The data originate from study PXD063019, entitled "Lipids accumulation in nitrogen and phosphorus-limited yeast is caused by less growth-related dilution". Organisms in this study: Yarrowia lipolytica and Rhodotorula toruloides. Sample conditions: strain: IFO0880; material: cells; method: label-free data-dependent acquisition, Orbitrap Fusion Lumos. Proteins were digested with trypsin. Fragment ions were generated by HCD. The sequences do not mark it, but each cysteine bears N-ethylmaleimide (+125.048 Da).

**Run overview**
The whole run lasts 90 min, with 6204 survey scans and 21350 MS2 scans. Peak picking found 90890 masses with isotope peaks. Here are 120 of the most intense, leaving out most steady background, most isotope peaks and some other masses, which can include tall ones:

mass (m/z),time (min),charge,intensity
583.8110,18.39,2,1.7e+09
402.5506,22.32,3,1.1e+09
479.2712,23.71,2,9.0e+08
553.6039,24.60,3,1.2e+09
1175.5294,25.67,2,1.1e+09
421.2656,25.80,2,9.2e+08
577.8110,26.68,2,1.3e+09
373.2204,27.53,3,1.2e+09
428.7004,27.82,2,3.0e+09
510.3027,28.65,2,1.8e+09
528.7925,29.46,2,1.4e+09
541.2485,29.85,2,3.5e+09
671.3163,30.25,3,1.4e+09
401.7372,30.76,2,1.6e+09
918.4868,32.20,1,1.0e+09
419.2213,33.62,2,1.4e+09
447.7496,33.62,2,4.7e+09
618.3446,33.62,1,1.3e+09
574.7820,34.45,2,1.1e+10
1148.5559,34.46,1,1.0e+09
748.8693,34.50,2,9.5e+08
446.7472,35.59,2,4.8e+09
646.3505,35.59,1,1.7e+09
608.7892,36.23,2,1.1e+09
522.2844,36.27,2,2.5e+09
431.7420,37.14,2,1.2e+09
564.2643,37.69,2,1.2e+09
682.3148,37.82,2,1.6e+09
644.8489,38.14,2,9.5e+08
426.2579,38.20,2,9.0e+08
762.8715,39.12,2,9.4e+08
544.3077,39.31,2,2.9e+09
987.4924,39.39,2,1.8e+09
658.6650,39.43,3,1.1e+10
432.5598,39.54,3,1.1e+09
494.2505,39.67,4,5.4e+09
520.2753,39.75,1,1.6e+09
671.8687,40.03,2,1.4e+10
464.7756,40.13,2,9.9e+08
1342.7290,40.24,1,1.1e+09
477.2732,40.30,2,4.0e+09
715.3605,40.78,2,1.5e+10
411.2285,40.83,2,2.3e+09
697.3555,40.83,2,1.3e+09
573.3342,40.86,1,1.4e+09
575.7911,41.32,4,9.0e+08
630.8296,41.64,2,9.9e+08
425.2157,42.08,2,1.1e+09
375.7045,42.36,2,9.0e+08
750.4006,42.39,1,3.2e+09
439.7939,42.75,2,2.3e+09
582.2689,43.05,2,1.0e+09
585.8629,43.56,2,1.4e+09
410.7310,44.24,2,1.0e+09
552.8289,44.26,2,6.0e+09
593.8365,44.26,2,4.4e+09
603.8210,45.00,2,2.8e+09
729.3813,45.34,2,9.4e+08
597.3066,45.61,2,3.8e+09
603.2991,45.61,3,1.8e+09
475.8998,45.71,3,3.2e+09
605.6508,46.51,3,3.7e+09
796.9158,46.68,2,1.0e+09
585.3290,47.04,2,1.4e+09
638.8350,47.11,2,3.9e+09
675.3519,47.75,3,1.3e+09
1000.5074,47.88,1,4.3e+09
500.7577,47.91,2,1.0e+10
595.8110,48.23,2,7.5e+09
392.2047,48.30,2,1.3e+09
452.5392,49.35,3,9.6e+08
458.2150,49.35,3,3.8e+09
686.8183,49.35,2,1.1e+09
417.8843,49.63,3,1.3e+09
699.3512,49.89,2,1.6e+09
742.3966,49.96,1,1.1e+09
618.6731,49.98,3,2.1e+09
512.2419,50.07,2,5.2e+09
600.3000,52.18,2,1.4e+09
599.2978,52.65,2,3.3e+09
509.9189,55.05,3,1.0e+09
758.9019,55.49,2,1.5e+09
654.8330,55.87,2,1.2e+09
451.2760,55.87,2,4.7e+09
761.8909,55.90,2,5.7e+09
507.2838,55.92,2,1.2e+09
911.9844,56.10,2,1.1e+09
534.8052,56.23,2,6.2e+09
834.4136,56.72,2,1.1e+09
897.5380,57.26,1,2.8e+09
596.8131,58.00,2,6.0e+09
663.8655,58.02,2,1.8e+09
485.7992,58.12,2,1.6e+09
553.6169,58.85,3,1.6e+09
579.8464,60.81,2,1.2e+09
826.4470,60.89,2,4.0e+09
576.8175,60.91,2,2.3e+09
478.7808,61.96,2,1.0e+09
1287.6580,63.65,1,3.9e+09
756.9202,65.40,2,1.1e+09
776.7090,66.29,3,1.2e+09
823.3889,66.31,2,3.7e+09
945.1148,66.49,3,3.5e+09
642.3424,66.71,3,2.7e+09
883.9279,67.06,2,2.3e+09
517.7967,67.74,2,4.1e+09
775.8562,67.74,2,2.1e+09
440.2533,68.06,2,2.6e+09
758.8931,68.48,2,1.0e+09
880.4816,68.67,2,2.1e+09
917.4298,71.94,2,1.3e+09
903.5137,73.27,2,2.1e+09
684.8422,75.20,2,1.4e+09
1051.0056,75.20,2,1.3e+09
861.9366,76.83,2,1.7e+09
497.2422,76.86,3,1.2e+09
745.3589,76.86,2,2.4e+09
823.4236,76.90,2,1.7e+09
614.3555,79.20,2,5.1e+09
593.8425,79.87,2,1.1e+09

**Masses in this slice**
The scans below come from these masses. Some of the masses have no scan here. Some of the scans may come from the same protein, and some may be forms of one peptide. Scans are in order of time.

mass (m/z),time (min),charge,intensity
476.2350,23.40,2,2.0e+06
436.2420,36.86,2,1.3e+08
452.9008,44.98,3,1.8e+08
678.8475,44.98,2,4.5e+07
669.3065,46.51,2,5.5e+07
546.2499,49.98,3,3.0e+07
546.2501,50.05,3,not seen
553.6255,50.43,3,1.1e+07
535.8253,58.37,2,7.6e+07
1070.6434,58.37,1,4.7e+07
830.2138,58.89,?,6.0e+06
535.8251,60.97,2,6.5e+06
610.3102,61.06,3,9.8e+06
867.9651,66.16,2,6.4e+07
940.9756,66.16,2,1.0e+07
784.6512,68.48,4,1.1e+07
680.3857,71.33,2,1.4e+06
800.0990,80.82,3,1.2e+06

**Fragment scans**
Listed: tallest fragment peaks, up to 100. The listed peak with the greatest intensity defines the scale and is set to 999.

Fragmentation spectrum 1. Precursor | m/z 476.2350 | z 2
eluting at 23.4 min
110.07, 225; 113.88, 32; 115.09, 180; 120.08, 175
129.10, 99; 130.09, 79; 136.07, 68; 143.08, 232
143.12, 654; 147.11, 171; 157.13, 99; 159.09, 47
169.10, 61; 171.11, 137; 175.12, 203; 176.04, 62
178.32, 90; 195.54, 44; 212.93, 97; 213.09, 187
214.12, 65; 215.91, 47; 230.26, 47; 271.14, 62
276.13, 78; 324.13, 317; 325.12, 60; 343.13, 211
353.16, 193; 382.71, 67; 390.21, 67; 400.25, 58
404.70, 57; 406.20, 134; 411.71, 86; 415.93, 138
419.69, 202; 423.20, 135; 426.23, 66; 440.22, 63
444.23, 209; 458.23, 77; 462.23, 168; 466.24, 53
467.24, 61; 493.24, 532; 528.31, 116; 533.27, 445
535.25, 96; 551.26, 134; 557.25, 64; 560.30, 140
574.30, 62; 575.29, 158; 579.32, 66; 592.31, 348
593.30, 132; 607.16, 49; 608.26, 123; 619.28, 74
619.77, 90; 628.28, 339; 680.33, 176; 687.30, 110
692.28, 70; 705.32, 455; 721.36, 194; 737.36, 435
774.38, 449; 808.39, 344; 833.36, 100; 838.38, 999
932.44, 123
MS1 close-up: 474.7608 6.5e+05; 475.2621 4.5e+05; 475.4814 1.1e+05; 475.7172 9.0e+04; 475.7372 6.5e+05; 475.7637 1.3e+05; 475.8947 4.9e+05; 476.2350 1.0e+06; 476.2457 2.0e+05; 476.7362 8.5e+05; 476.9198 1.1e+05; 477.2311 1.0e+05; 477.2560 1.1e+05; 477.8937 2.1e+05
Peak labels: y1 at 175.12 | y4 at 462.23 | y5 at 533.27 | y6 at 680.33 | y7 at 737.36 | y8 at 808.39 | y8^2 at 404.70 | y9^2 at 440.22 | b2 at 143.08 | b3 at 214.12 | b4 at 271.14 | a2 at 115.09 | internal AGF at 276.13 | imm F at 120.08
Peptide matches:
1. AAAGFAEASR as its M+1 isotope (0.90)
From: Proteophosphoglycan ppg4 (AAT19DRAFT_13080, A0A2T0ADI1)

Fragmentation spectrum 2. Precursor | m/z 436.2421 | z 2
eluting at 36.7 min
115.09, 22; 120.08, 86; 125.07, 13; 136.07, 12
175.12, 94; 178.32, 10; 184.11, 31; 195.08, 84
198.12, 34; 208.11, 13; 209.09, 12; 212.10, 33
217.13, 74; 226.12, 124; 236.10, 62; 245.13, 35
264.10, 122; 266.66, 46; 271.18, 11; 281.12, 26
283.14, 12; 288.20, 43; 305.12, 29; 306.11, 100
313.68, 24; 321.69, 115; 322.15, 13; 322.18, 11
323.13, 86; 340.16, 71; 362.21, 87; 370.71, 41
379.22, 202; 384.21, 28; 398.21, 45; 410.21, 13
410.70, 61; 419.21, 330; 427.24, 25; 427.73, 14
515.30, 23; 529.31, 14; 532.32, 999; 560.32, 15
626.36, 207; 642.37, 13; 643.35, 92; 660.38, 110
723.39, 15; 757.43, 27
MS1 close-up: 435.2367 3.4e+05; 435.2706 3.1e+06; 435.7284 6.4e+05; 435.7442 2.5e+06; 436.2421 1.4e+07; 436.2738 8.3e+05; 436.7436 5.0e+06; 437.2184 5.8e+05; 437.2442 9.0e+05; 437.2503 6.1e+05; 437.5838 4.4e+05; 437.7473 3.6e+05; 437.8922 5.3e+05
Peak labels: y1 at 175.12 | y2 at 288.20 | y4 at 532.32 | y4^2 at 266.66 | y5 at 660.38 | y6 at 757.43 | y6^2 at 379.22 | b2 at 212.10 | b3 at 340.16 | y2-NH3 at 271.18 | y4-NH3 at 515.30 | y5-NH3 at 643.35 | y5-NH3^2 at 322.18 | y6-NH3^2 at 370.71 | b2-NH3 at 195.08 | b3-H2O at 322.15 | b3-NH3 at 323.13 | a2 at 184.11 | prec-H2O^2 at 427.24 | prec-NH3^2 at 427.73 | internal PQ-CO at 198.12 | internal PF-CO at 217.13 | internal PQ at 226.12 | internal PF at 245.13 | imm F at 120.08
Peptide matches:
1. NPQPFLR (0.70)
From: proline--tRNA ligase (FGENESH: predicted gene_16.126, A0A0K3CNM3), if the peptide is right

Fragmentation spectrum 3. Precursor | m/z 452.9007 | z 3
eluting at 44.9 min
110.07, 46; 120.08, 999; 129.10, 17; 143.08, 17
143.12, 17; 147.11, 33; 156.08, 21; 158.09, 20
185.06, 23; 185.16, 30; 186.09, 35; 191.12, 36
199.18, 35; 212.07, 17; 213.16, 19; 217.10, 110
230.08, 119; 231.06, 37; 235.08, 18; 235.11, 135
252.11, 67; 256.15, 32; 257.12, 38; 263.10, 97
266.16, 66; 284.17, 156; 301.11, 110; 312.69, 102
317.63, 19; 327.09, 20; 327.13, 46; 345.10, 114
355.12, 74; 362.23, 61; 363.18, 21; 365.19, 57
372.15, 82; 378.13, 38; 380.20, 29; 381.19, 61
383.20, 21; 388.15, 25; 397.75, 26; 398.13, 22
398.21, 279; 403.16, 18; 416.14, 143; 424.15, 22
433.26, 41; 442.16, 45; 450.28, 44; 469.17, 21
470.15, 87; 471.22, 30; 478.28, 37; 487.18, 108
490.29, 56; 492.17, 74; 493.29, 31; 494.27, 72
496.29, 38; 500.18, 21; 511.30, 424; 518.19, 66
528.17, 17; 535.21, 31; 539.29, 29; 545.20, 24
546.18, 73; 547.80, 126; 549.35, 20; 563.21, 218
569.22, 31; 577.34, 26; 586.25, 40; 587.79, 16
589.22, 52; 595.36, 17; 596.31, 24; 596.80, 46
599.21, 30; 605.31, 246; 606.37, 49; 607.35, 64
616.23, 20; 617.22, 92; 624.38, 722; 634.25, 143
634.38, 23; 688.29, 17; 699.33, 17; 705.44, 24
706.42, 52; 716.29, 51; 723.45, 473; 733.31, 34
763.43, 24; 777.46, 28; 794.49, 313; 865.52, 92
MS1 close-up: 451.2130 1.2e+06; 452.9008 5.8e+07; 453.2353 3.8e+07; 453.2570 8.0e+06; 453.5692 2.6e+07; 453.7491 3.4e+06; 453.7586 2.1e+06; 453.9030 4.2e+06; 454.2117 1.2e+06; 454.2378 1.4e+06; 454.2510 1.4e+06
Peak labels: y1 at 147.11 | y2 at 284.17 | y3 at 398.21 | y4 at 511.30 | y4^2 at 256.15 | y5 at 624.38 | y5^2 at 312.69 | y6 at 723.45 | y6^2 at 362.23 | y7 at 794.49 | y7^2 at 397.75 | y8 at 865.52 | y8^2 at 433.26 | y9^2 at 490.29 | y10^2 at 547.80 | y11^2 at 605.31 | b2 at 263.10 | b3 at 378.13 | b4 at 492.17 | b5 at 563.21 | b6 at 634.25 | b7 at 733.31 | y1-H2O at 129.10 | y2-H2O at 266.16 | y3-H2O at 380.20 | y3-NH3 at 381.19 | y4-H2O at 493.29 | y4-NH3 at 494.27 | y5-NH3 at 607.35 | y6-NH3 at 706.42 | y7-NH3 at 777.46 | y10-NH3^2 at 539.29 | y11-H2O^2 at 596.31 | b5-H2O at 545.20 | b5-NH3 at 546.18 | b6-H2O at 616.23 | b6-NH3 at 617.22 | b7-NH3 at 716.29 | a2 at 235.11 | a5 at 535.21 | internal AA at 143.08 | internal NA-CO at 158.09 | internal VL-CO at 185.16 | internal NA at 186.09 | internal VL at 213.16 | internal DN at 230.08 | internal DD at 231.06 | internal NH at 252.11 | internal NAA at 257.12 | internal DNA at 301.11 | internal DDN at 345.10 | internal INH at 365.19 | internal DNAA at 372.15 | internal DDNA at 416.14 | internal LINH at 478.28 | imm H at 110.07 | imm F at 120.08
Peptide matches:
1. FDDNAAVLINHK (0.99)
From: Large ribosomal subunit protein uL14m (RHTO0S_18e01926g, A0A061BEW8)

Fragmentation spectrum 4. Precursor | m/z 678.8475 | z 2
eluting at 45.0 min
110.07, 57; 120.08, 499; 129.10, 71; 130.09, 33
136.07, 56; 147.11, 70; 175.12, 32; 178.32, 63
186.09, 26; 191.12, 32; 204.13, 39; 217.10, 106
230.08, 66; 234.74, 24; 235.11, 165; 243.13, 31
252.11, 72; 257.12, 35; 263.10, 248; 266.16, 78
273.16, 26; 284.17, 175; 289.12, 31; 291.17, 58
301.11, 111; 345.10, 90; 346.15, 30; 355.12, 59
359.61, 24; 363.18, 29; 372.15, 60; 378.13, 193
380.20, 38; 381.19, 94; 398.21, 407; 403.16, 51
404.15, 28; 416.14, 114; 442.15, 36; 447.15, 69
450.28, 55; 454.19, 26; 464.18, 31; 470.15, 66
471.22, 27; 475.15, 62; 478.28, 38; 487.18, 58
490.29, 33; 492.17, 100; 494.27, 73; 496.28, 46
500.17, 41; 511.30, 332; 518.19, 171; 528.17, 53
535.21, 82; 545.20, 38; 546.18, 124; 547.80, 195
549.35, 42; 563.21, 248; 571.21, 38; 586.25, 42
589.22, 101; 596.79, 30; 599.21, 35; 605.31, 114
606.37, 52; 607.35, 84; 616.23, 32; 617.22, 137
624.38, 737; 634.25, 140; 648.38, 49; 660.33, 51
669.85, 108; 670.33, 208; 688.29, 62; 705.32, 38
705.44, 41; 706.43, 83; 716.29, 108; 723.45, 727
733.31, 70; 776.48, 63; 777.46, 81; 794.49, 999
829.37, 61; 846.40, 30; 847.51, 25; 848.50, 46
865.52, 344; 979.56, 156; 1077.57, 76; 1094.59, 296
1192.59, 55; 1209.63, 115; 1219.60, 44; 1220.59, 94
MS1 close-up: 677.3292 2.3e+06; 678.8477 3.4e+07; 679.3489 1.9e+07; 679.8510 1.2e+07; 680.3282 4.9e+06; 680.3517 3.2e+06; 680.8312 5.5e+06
The same neutral mass as scan 3, in a different charge state and at about the same time. The peaks in common include that scan's y4, y5, y6, y7, y8, y9^2, y10^2 and y11^2.
Peak labels: y1 at 147.11 | y2 at 284.17 | y3 at 398.21 | y4 at 511.30 | y5 at 624.38 | y6 at 723.45 | y7 at 794.49 | y8 at 865.52 | y9 at 979.56 | y9^2 at 490.29 | y10 at 1094.59 | y10^2 at 547.80 | y11 at 1209.63 | y11^2 at 605.31 | b2 at 263.10 | b3 at 378.13 | b4 at 492.17 | b5 at 563.21 | b6 at 634.25 | b7 at 733.31 | b8 at 846.40 | y1-H2O at 129.10 | y1-NH3 at 130.09 | y2-H2O at 266.16 | y3-H2O at 380.20 | y3-NH3 at 381.19 | y4-NH3 at 494.27 | y5-NH3 at 607.35 | y6-NH3 at 706.43 | y7-NH3 at 777.46 | y8-NH3 at 848.50 | y10-NH3 at 1077.57 | b4-NH3 at 475.15 | b5-H2O at 545.20 | b5-NH3 at 546.18 | b6-H2O at 616.23 | b6-NH3 at 617.22 | b7-NH3 at 716.29 | b8-NH3 at 829.37 | b11-H2O^2 at 596.79 | a2 at 235.11 | a4 at 464.18 | a5 at 535.21 | a7 at 705.32 | prec-H2O^2 at 669.85 | prec-NH3^2 at 670.33 | internal NA at 186.09 | internal DN at 230.08 | internal NH at 252.11 | internal NAA at 257.12 | internal DNA at 301.11 | internal DDN at 345.10 | internal DNAA at 372.15 | internal DDNA at 416.14 | internal LINH at 478.28 | imm H at 110.07 | imm F at 120.08
Peptide matches:
1. FDDNAAVLINHK (0.99)
From: Large ribosomal subunit protein uL14m (RHTO0S_18e01926g, A0A061BEW8)

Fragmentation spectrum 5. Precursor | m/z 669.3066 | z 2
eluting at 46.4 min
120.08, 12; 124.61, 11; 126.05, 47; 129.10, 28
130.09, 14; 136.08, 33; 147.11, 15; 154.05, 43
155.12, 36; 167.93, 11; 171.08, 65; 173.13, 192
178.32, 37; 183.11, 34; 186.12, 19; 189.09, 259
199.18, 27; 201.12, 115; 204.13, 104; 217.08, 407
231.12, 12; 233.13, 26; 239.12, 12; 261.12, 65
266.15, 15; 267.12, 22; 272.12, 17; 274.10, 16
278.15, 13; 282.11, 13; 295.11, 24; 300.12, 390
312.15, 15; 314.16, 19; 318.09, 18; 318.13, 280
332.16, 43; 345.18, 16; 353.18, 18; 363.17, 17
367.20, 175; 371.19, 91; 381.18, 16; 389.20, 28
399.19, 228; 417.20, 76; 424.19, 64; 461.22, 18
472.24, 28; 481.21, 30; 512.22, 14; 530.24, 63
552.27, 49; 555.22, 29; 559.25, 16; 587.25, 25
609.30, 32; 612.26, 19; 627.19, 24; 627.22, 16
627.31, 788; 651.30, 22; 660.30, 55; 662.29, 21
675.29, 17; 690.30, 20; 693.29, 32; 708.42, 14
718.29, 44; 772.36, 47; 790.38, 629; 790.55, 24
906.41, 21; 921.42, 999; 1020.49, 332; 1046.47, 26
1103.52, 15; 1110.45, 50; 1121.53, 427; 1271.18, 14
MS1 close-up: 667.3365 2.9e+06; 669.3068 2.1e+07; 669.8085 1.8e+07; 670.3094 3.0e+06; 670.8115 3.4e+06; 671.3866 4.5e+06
Peak labels: y1 at 147.11 | y2 at 204.13 | y3 at 367.20 | y5 at 627.31 | y6 at 790.38 | y7 at 921.42 | y7^2 at 461.22 | y8 at 1020.49 | y9 at 1121.53 | b2 at 217.08 | b3 at 318.13 | b4 at 417.20 | y1-H2O at 129.10 | y1-NH3 at 130.09 | y2-H2O at 186.12 | y9-H2O at 1103.52 | y9-H2O^2 at 552.27 | b3-H2O at 300.12 | b4-H2O at 399.19 | b6-H2O at 693.29 | a2 at 189.09 | a4 at 389.20 | prec-H2O^2 at 660.30 | internal TV-CO at 173.13 | internal TV-H2O at 183.11 | internal TV at 201.12 | internal VM at 231.12 | internal YP-CO at 233.13 | internal YP at 261.12 | internal MY-CO at 267.12 | internal MY at 295.11 | internal TVM-H2O at 314.16 | internal TVM at 332.16 | internal YPY at 424.19 | internal PYYG at 481.21 | internal MYPY at 555.22 | internal YPYY at 587.25 | imm Y at 136.08
Peptide matches:
1. SETVMYPYYGK (0.99)
From: proline--tRNA ligase (FGENESH: predicted gene_16.126, A0A0K3CNM3)

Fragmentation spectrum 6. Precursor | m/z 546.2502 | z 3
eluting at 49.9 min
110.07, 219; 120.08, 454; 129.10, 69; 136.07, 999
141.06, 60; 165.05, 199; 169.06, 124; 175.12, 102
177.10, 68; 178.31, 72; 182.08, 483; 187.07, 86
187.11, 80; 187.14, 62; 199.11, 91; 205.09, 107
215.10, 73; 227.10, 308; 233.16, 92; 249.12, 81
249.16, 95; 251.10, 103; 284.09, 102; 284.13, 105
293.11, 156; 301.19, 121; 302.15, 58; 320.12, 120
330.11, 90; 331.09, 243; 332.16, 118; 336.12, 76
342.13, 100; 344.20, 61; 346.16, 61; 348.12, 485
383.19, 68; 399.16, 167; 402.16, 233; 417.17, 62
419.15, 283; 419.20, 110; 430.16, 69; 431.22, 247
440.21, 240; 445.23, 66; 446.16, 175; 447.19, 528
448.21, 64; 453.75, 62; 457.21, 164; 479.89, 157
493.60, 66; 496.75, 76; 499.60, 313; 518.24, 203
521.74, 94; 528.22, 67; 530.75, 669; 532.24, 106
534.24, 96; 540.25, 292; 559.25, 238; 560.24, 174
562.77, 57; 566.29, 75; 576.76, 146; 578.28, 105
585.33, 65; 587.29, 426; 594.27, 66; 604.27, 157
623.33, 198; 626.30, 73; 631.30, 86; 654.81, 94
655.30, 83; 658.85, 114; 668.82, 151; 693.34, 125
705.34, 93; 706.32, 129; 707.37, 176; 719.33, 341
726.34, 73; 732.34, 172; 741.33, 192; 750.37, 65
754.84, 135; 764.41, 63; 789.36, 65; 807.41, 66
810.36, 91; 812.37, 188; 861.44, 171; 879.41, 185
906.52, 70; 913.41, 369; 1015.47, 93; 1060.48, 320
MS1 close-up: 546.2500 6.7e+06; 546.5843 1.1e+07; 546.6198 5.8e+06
Peak labels: y1 at 182.08 | y5 at 604.27 | y6 at 741.33 | y7 at 812.37 | y8 at 913.41 | y8^2 at 457.21 | y9 at 1060.48 | y9^2 at 530.75 | y10^2 at 587.29 | y11^2 at 668.82 | y12^2 at 726.34 | y13^2 at 754.84 | y2-H2O at 293.11 | y8-H2O^2 at 448.21 | y9-H2O^2 at 521.74 | y10-H2O^2 at 578.28 | b2-NH3 at 169.06 | b3-NH3 at 284.09 | b4-H2O at 446.16 | b5-H2O at 559.25 | b5-NH3 at 560.24 | b6-H2O at 706.32 | b9-H2O at 1015.47 | b10-H2O^2 at 576.76 | b11-H2O^2 at 626.30 | b12-H2O^2 at 654.81 | b12-NH3^2 at 655.30 | b13-H2O^2 at 719.33 | prec-H2O^3 at 540.25 | internal GE at 187.07 | internal FT at 249.12 | internal GDY at 336.12 | internal AHH at 346.16 | internal AHHV at 445.23 | imm H at 110.07 | imm F at 120.08 | imm Y at 136.07
Peptide matches:
1. QGDYIFTAHHVGEY (0.99)
From: RHTO0S25e00628g1_1 (RHTO0S_25e00628g, A0A061BH46)

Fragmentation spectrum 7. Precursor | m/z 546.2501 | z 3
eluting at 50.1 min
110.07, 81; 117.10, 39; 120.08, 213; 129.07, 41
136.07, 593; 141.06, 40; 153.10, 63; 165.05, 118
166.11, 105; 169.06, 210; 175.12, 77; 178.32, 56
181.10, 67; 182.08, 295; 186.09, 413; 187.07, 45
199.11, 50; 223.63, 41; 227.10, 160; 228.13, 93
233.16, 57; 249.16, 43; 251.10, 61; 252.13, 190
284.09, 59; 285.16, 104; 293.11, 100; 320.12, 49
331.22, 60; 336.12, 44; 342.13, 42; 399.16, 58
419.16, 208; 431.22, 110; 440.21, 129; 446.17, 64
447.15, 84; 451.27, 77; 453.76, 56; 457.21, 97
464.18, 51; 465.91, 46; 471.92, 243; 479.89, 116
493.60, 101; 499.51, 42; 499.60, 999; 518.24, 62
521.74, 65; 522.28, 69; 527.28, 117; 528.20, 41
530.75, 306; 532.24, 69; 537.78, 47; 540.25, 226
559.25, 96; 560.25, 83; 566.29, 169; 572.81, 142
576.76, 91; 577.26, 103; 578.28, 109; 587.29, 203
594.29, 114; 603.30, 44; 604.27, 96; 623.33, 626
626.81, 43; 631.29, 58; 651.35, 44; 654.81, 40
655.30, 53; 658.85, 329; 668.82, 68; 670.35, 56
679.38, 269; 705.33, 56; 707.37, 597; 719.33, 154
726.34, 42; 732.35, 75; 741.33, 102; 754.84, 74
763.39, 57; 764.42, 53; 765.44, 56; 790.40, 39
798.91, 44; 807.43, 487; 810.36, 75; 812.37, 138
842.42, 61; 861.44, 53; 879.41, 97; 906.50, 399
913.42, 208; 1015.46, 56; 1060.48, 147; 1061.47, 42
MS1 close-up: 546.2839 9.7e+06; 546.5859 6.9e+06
The same precursor as scan 6 and at about the same time. The peaks in common include that scan's y8, y8^2, y9, y9^2, y10^2, y11^2, y12^2 and y13^2.
Peak labels: y1 at 182.08 | y5 at 604.27 | y6 at 741.33 | y7 at 812.37 | y8 at 913.42 | y8^2 at 457.21 | y9 at 1060.48 | y9^2 at 530.75 | y10^2 at 587.29 | y11^2 at 668.82 | y12^2 at 726.34 | y13^2 at 754.84 | b2 at 186.09 | b4 at 464.18 | b5 at 577.26 | y2-H2O at 293.11 | y9-H2O^2 at 521.74 | y10-H2O^2 at 578.28 | b2-NH3 at 169.06 | b3-NH3 at 284.09 | b4-H2O at 446.17 | b4-NH3 at 447.15 | b5-H2O at 559.25 | b9-H2O at 1015.46 | b10-H2O^2 at 576.76 | b12-H2O^2 at 654.81 | b12-NH3^2 at 655.30 | b13-H2O^2 at 719.33 | prec-H2O^3 at 540.25 | internal GDY at 336.12 | imm H at 110.07 | imm F at 120.08 | imm Y at 136.07
Peptide matches:
1. QGDYIFTAHHVGEY (0.99)
From: RHTO0S25e00628g1_1 (RHTO0S_25e00628g, A0A061BH46)

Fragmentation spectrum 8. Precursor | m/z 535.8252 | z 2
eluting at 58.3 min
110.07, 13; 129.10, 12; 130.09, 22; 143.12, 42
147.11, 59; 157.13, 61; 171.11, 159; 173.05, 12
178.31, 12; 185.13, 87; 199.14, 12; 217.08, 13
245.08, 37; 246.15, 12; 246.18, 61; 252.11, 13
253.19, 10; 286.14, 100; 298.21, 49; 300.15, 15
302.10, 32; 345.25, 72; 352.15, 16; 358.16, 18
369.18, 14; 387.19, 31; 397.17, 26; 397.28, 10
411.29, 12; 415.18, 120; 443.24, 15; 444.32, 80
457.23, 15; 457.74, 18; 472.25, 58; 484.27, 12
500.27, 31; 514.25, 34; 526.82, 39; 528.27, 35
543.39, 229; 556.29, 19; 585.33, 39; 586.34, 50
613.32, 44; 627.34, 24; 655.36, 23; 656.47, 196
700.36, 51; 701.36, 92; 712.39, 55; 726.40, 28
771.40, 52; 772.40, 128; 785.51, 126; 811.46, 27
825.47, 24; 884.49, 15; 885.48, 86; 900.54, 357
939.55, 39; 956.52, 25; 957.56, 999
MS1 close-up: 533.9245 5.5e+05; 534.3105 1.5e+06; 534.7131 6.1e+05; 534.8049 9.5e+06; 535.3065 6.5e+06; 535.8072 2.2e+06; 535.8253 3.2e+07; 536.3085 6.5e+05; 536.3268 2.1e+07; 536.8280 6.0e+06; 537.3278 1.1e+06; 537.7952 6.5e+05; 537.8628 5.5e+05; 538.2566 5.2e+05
Peak labels: y1 at 147.11 | y2 at 246.18 | y3 at 345.25 | y4 at 444.32 | y5 at 543.39 | y6 at 656.47 | y7 at 785.51 | y8 at 900.54 | y9 at 957.56 | b2 at 171.11 | b3 at 286.14 | b4 at 415.18 | b5 at 528.27 | b6 at 627.34 | b7 at 726.40 | b8 at 825.47 | y1-H2O at 129.10 | y1-NH3 at 130.09 | y9-H2O at 939.55 | b4-H2O at 397.17 | a2 at 143.12 | a4 at 387.19 | a5 at 500.27 | prec-H2O^2 at 526.82 | internal GD at 173.05 | internal VV at 199.14 | internal DE-CO at 217.08 | internal DE at 245.08 | internal GDE at 302.10 | internal DEI at 358.16 | internal VVVV at 397.28 | internal IVVV at 411.29 | internal DEIV at 457.23
Peptide matches:
1. IGDEIVVVVK (0.99)
From: Large ribosomal subunit protein uL14m (RHTO0S_18e01926g, A0A061BEW8)
Probably mixed in: LAIADLPEAR, charge 2, m/z 534.80; its peaks: b2 at 185.13 | y2 at 246.15 | b3 at 298.21 | y4 at 472.25 | b5 at 484.27 | y5 at 585.33 | y6 at 700.36 | y7 at 771.40 | y8 at 884.49

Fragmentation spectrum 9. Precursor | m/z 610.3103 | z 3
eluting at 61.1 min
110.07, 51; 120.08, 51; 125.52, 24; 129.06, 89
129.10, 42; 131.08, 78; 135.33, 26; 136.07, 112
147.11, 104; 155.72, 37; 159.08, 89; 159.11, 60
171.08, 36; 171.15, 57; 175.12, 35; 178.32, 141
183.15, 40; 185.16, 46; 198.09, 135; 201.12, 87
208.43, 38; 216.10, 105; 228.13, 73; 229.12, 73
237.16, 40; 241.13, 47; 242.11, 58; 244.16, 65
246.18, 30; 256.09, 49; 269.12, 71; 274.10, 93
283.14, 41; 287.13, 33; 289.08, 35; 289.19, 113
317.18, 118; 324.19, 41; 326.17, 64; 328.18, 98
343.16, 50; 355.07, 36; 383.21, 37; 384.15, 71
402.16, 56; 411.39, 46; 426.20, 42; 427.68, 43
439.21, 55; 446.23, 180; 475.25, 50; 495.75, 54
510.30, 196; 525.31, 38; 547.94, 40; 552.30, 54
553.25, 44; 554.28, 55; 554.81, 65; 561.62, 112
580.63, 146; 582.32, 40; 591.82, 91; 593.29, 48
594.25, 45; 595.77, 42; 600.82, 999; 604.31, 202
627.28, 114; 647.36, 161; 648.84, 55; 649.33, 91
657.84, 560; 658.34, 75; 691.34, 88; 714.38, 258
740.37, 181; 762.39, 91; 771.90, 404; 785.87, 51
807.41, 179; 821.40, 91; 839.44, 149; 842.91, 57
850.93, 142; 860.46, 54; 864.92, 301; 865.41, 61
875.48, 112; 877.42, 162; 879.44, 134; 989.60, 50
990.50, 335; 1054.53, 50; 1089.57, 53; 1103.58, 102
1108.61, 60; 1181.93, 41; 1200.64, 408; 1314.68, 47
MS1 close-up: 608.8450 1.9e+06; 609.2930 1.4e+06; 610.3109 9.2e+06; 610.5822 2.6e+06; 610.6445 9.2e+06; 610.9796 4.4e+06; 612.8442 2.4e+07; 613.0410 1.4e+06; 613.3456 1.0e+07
Peak labels: y1 at 147.11 | y4 at 510.30 | y5 at 647.36 | y5^2 at 324.19 | y6 at 762.39 | y7 at 875.48 | y8 at 990.50 | y8^2 at 495.75 | y9 at 1103.58 | y9^2 at 552.30 | y10 at 1200.64 | y10^2 at 600.82 | y11 at 1314.68 | y11^2 at 657.84 | y12^2 at 714.38 | y13^2 at 771.90 | y14^2 at 807.41 | y15^2 at 850.93 | y16^2 at 879.44 | b2 at 129.06 | b3 at 216.10 | b4 at 287.13 | b5 at 402.16 | b9 at 839.44 | y1-H2O at 129.10 | y2-NH3 at 283.14 | y10-H2O^2 at 591.82 | y11-H2O^2 at 648.84 | y11-NH3^2 at 649.33 | b3-H2O at 198.09 | b4-H2O at 269.12 | b5-H2O at 384.15 | b9-H2O at 821.40 | prec-H2O^3 at 604.31 | internal SA-CO at 131.08 | internal SA at 159.08 | internal DL-CO at 201.12 | internal LN at 228.13 | internal DL at 229.12 | internal SAD-H2O at 256.09 | internal SAD at 274.10 | internal PLD at 326.17 | internal DLN at 343.16 | internal PLDLD at 554.28 | internal PLDLDH at 691.34 | imm H at 110.07
Peptide matches:
1. AGSADLNPLDLDHPIH[Oxidation]K (0.70)
From: Mitochondrial ribosomal subunit protein-domain containing protein (FGENESH: predicted gene_7.317, A0A0K3CLH9), if the peptide is right

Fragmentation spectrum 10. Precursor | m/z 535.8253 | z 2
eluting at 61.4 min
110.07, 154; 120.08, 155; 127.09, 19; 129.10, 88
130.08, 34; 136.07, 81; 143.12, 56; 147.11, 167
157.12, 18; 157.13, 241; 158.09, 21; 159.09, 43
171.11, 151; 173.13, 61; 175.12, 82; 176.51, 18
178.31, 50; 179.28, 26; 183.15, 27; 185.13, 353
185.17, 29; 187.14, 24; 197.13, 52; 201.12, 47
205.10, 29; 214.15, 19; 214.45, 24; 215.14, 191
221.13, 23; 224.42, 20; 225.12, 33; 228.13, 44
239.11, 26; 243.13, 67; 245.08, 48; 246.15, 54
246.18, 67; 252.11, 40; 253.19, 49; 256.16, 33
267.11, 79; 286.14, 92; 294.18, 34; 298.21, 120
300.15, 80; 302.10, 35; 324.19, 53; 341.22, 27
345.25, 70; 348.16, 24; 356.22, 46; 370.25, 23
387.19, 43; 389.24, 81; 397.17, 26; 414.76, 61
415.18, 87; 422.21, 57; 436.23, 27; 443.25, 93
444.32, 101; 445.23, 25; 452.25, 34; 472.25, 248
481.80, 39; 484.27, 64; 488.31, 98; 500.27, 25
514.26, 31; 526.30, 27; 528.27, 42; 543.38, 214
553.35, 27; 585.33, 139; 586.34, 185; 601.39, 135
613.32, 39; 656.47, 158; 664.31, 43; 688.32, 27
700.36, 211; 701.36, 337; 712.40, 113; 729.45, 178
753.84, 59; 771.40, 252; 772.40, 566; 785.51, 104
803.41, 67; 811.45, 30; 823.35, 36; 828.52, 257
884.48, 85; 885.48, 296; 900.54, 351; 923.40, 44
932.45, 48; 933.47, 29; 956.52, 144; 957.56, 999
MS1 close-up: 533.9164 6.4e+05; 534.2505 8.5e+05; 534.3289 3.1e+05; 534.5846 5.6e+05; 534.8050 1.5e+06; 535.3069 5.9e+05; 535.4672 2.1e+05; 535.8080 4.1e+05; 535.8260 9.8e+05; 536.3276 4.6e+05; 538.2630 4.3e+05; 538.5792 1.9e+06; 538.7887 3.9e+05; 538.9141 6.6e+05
The same precursor as scan 8, but 3 min later. Recurring here: scan 8's y2, y3, y4, y5, y6, y7, y8 and y9.
Peak labels: y1 at 147.11 | y2 at 246.18 | y3 at 345.25 | y4 at 444.32 | y5 at 543.38 | y6 at 656.47 | y7 at 785.51 | y8 at 900.54 | y9 at 957.56 | b2 at 171.11 | b3 at 286.14 | b4 at 415.18 | b5 at 528.27 | y1-H2O at 129.10 | y1-NH3 at 130.08 | b4-H2O at 397.17 | a2 at 143.12 | a4 at 387.19 | a5 at 500.27 | internal GDE at 302.10
Peptide matches:
1. IGDEIVVVVK (0.99)
From: Large ribosomal subunit protein uL14m (RHTO0S_18e01926g, A0A061BEW8)
Probably mixed in: LAIADLPEAR, charge 2, m/z 534.80; its peaks: y1 at 175.12 | b2 at 185.13 | y2 at 246.15 | b3 at 298.21 | y4 at 472.25 | b5 at 484.27 | y5 at 585.33 | y6 at 700.36 | y7 at 771.40 | y8 at 884.48

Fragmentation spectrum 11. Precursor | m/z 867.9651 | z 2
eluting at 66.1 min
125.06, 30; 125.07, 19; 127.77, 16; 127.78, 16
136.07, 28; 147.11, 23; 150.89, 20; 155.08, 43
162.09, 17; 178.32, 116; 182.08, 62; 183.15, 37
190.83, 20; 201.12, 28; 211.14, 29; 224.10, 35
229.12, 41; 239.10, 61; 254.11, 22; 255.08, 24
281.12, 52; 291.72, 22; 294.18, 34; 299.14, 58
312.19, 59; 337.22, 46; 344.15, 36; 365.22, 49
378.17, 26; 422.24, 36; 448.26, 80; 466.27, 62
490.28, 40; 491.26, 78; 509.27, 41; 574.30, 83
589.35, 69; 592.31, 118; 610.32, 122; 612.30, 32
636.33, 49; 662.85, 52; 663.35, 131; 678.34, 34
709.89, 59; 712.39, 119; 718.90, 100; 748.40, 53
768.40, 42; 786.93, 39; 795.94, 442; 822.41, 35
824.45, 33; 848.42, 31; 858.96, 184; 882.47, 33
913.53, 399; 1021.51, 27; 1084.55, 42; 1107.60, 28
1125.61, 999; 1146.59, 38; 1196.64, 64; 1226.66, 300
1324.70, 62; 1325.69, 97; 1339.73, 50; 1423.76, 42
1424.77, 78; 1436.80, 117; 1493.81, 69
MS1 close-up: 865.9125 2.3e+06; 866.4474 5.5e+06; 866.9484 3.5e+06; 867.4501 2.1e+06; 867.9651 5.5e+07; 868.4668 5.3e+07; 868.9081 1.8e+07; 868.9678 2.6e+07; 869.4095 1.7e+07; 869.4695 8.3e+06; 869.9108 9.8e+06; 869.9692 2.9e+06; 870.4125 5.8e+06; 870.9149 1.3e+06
Peak labels: y1 at 147.11 | y4 at 490.28 | y5 at 589.35 | y8 at 913.53 | y10 at 1125.61 | y11 at 1226.66 | y12 at 1339.73 | y13 at 1436.80 | y13^2 at 718.90 | y14 at 1493.81 | y15^2 at 795.94 | y16^2 at 824.45 | b4 at 299.14 | b6 at 509.27 | b7 at 610.32 | b9 at 822.41 | b12 at 1146.59 | y10-H2O at 1107.60 | y13-H2O^2 at 709.89 | y15-H2O^2 at 786.93 | b3-H2O at 224.10 | b4-H2O at 281.12 | b5-H2O at 378.17 | b6-H2O at 491.26 | b7-H2O at 592.31 | prec-H2O^2 at 858.96 | internal GP at 155.08 | internal PL-CO at 183.15 | internal VE-CO at 201.12 | internal PL at 211.14 | internal VE at 229.12 | internal PLT at 312.19 | internal PGPL at 365.22 | internal PGPLT at 466.27 | internal PDPQVV at 636.33
Peptide matches:
1. SGPGPLTPDPQVVETLK (0.99)
From: FGENESH: predicted gene_8.70 protein (FGENESH: predicted gene_8.70, A0A0K3CF74)

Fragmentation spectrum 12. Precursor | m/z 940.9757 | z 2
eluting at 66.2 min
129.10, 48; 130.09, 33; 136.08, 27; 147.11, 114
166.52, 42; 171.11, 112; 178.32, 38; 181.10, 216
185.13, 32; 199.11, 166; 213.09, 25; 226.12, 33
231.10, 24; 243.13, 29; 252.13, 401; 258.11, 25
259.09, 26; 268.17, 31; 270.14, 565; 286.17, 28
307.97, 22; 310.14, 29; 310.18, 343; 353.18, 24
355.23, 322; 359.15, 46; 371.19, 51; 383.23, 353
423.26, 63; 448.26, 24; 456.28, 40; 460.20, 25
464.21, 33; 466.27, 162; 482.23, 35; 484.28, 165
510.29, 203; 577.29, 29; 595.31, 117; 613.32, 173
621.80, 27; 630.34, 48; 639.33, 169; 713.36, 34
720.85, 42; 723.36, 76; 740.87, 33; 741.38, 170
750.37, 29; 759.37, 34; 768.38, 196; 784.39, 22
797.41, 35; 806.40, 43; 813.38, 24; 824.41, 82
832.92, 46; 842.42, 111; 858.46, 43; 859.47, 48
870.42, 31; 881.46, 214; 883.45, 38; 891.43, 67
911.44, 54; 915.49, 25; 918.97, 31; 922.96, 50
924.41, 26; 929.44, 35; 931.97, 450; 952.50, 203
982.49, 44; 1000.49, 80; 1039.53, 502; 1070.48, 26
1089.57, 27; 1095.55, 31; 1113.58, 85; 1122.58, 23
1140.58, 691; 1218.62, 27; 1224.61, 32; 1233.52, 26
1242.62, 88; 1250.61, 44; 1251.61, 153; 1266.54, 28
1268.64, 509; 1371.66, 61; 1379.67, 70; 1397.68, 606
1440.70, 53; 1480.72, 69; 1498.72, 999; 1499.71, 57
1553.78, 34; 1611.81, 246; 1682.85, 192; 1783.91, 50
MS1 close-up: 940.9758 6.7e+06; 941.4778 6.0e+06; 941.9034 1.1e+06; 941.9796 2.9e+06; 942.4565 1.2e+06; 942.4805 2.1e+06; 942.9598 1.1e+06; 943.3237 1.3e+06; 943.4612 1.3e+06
Peak labels: y1 at 147.11 | y2 at 310.18 | y3 at 423.26 | y4 at 510.29 | y5 at 639.33 | y6 at 768.38 | y7 at 881.46 | y8 at 952.50 | y9 at 1039.53 | y10 at 1140.58 | y11 at 1268.64 | y12 at 1397.68 | y13 at 1498.72 | y14 at 1611.81 | y14^2 at 806.40 | y15 at 1682.85 | b2 at 199.11 | b3 at 270.14 | b4 at 383.23 | b5 at 484.28 | b6 at 613.32 | b7 at 741.38 | b8 at 842.42 | b10 at 1000.49 | b11 at 1113.58 | b12 at 1242.62 | b13 at 1371.66 | y1-H2O at 129.10 | y1-NH3 at 130.09 | y6-H2O at 750.37 | y11-NH3 at 1251.61 | y12-H2O at 1379.67 | y13-H2O at 1480.72 | y13-H2O^2 at 740.87 | y14-H2O^2 at 797.41 | y15-H2O^2 at 832.92 | y16-H2O^2 at 883.45 | b2-H2O at 181.10 | b3-H2O at 252.13 | b5-H2O at 466.27 | b6-H2O at 595.31 | b7-H2O at 723.36 | b8-H2O at 824.41 | b9-H2O at 911.44 | b10-H2O at 982.49 | b12-H2O at 1224.61 | a2 at 171.11 | a4 at 355.23 | a5 at 456.28 | prec-H2O^2 at 931.97 | internal AL at 185.13 | internal TE-H2O at 213.09 | internal TE at 231.10 | internal LE at 243.13 | internal EQ at 258.11 | internal EE at 259.09 | internal TAL-H2O at 268.17 | internal TAL at 286.17 | internal TEQ at 359.15 | internal TEQT at 460.20 | imm Y at 136.08
Peptide matches:
1. PTALTEQTSALEESIYK (0.99)
From: RHTO0S25e00628g1_1 (RHTO0S_25e00628g, A0A061BH46)

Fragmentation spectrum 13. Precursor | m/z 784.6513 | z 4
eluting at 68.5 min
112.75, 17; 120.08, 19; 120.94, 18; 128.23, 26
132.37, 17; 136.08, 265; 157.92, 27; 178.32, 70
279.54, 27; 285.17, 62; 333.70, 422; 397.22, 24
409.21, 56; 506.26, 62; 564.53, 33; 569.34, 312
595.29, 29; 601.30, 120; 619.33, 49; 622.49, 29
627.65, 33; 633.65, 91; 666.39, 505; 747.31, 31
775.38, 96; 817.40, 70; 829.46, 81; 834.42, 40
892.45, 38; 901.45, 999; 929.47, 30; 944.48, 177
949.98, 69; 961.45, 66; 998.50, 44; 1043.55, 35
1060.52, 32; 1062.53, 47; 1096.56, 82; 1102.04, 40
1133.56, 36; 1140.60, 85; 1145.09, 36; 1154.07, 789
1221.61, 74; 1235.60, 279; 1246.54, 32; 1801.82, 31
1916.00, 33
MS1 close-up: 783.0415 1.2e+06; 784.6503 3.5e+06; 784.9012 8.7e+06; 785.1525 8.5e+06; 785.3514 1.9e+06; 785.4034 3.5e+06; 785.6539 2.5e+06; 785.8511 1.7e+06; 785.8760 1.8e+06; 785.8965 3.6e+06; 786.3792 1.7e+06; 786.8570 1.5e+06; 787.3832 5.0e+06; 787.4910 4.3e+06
Peak labels: y5 at 569.34 | y5^2 at 285.17 | y6 at 666.39 | y6^2 at 333.70 | y7 at 829.46 | y8 at 944.48 | y9 at 1043.55 | y10 at 1140.60 | y11^2 at 619.33 | y26^3 at 929.47 | b7 at 834.42 | b9 at 1062.53 | b10 at 1133.56 | b15^2 at 817.40 | b17^2 at 901.45 | b17^3 at 601.30 | b18^2 at 949.98 | b18^3 at 633.65 | b19^2 at 998.50 | b21^2 at 1096.56 | b22^2 at 1154.07 | b23^2 at 1235.60 | b17-H2O^2 at 892.45 | internal PPVD at 409.21 | internal PPPVD at 506.26 | imm F at 120.08 | imm Y at 136.08
Peptide matches:
1. VSYISHFVEAGSAERPAPPPVDYPPLSPR (0.99)
From: Proteophosphoglycan ppg4 (AAT19DRAFT_12674, A0A2T0AGX9)

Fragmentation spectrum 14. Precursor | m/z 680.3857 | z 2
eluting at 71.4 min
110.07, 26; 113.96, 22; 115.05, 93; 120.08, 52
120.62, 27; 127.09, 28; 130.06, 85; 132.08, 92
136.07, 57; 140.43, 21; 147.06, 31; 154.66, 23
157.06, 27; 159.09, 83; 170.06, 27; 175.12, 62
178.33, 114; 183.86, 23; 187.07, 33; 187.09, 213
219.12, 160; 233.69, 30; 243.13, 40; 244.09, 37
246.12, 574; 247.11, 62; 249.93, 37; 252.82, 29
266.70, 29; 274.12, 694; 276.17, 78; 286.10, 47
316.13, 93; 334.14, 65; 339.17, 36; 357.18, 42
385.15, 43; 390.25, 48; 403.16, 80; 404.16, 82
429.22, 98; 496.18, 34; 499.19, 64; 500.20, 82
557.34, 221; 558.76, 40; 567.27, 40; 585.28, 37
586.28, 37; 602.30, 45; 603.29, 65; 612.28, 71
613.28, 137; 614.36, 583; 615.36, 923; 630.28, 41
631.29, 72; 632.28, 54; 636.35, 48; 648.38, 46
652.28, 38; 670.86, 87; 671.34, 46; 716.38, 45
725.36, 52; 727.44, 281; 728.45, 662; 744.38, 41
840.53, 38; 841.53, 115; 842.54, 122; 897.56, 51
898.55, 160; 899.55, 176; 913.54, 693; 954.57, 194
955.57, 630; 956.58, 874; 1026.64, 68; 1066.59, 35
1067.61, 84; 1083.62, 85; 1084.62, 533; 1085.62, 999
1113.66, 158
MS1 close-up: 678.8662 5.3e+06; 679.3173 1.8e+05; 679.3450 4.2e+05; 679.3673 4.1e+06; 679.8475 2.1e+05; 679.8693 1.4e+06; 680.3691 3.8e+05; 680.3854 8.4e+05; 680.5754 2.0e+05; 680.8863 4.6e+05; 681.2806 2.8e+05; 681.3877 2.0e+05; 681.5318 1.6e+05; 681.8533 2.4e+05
Peak labels: y1 at 175.12 | y2 at 276.17 | y8 at 913.54 | y9 at 1026.64 | y10 at 1113.66 | y10^2 at 557.34 | b3 at 334.14 | b10 at 1084.62 | b3-H2O at 316.13 | b4-H2O at 429.22 | b10-H2O at 1066.59 | a2 at 219.12
Peptide matches:
1. M[Oxidation]VSIPLTNVITR (0.30)
From: Proteophosphoglycan ppg4 (AAT19DRAFT_12674, A0A2T0AGX9), if the peptide is right
Probably mixed in: SWEGGLLGPALTR, charge 2, m/z 678.87; its peaks: b2 at 274.12 | b3 at 403.16 | y6 at 614.36 | y7 at 727.44 | y8 at 840.53 | y10 at 954.57 | y11 at 1083.62

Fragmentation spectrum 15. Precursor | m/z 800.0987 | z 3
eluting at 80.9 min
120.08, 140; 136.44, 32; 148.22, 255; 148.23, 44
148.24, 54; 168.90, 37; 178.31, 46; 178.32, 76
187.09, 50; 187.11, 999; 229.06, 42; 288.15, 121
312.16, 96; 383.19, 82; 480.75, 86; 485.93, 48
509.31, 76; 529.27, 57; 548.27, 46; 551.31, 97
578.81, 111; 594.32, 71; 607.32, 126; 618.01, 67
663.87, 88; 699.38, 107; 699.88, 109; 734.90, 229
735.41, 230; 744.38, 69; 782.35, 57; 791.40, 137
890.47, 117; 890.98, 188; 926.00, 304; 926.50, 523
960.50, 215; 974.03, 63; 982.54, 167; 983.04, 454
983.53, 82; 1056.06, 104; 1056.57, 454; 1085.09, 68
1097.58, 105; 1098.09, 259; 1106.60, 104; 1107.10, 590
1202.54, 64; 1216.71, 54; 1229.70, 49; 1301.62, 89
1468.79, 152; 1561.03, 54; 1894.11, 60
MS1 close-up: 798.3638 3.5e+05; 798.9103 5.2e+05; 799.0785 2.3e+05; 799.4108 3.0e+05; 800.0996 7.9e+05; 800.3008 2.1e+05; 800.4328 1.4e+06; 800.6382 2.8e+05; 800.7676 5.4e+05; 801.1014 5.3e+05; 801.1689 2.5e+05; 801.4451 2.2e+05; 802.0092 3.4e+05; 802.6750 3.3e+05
Peak labels: y2 at 187.11 | y3 at 288.15 | b5 at 551.31 | b9 at 960.50 | b9^2 at 480.75 | b11^2 at 578.81 | b12^2 at 607.32 | b13^2 at 663.87 | b14^2 at 699.38 | b15 at 1468.79 | b15^2 at 734.90 | b18^2 at 890.47 | b19^2 at 926.00 | b20^2 at 982.54 | b21^2 at 1056.06 | b22^2 at 1106.60 | y10-H2O at 983.53 | b2-NH3^2 at 120.08 | b20-NH3^2 at 974.03 | b22-H2O^2 at 1097.58 | b22-NH3^2 at 1098.09 | internal PVD at 312.16 | internal APVD at 383.19 | internal PVGLAA at 509.31 | b14^2 isotope at 699.88 | b15^2 isotope at 735.41 | b18^2 isotope at 890.98 | b19^2 isotope at 926.50
Peptide matches:
1. RVHASPPSQPVGLAAPVDALFTPA (0.99)
From: Proteophosphoglycan ppg4 (FGENESH: predicted gene_14.109, A0A0K3CNX5)

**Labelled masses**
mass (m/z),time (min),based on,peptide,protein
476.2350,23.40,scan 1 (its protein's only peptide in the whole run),AAAGFAEASR as its M+1 isotope,Proteophosphoglycan ppg4 (A0A2T0ADI1) (rests on one peptide)
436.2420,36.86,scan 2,NPQPFLR (uncertain),"proline--tRNA ligase (A0A0K3CNM3), if the peptide is right"
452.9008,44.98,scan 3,FDDNAAVLINHK,Large ribosomal subunit protein uL14m (A0A061BEW8)
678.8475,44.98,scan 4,FDDNAAVLINHK,Large ribosomal subunit protein uL14m (A0A061BEW8)
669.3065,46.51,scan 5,SETVMYPYYGK,proline--tRNA ligase (A0A0K3CNM3)
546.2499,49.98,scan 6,QGDYIFTAHHVGEY,RHTO0S25e00628g1_1 (A0A061BH46)
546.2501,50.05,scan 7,QGDYIFTAHHVGEY,RHTO0S25e00628g1_1 (A0A061BH46)
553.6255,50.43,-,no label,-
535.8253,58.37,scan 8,IGDEIVVVVK,Large ribosomal subunit protein uL14m (A0A061BEW8)
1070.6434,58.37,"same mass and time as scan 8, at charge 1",IGDEIVVVVK,Large ribosomal subunit protein uL14m (A0A061BEW8)
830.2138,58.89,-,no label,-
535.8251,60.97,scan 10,IGDEIVVVVK,Large ribosomal subunit protein uL14m (A0A061BEW8)
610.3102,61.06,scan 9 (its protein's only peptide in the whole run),AGSADLNPLDLDHPIH[Oxidation]K (uncertain),"Mitochondrial ribosomal subunit protein-domain containing protein (A0A0K3CLH9), if the peptide is right (rests on one peptide)"
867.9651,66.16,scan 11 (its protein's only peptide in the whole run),SGPGPLTPDPQVVETLK,FGENESH: predicted gene_8.70 protein (A0A0K3CF74) (rests on one peptide)
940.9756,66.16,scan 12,PTALTEQTSALEESIYK,RHTO0S25e00628g1_1 (A0A061BH46)
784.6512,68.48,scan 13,VSYISHFVEAGSAERPAPPPVDYPPLSPR,Proteophosphoglycan ppg4 (A0A2T0AGX9)
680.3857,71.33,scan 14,M[Oxidation]VSIPLTNVITR (only a guess),"Proteophosphoglycan ppg4 (A0A2T0AGX9), if the peptide is right"
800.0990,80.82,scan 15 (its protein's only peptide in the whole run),RVHASPPSQPVGLAAPVDALFTPA,Proteophosphoglycan ppg4 (A0A0K3CNX5) (rests on one peptide)

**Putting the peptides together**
- Scans 3, 4, 8 and 10: 2 peptides of Large ribosomal subunit protein uL14m (RHTO0S_18e01926g, A0A061BEW8). These scans cover residues 36-45 and 89-100 of its 132 residues.
- Scans 6, 7 and 12: 2 peptides of RHTO0S25e00628g1_1 (RHTO0S_25e00628g, A0A061BH46). These scans cover residues 93-106 and 140-156 of its 224 residues.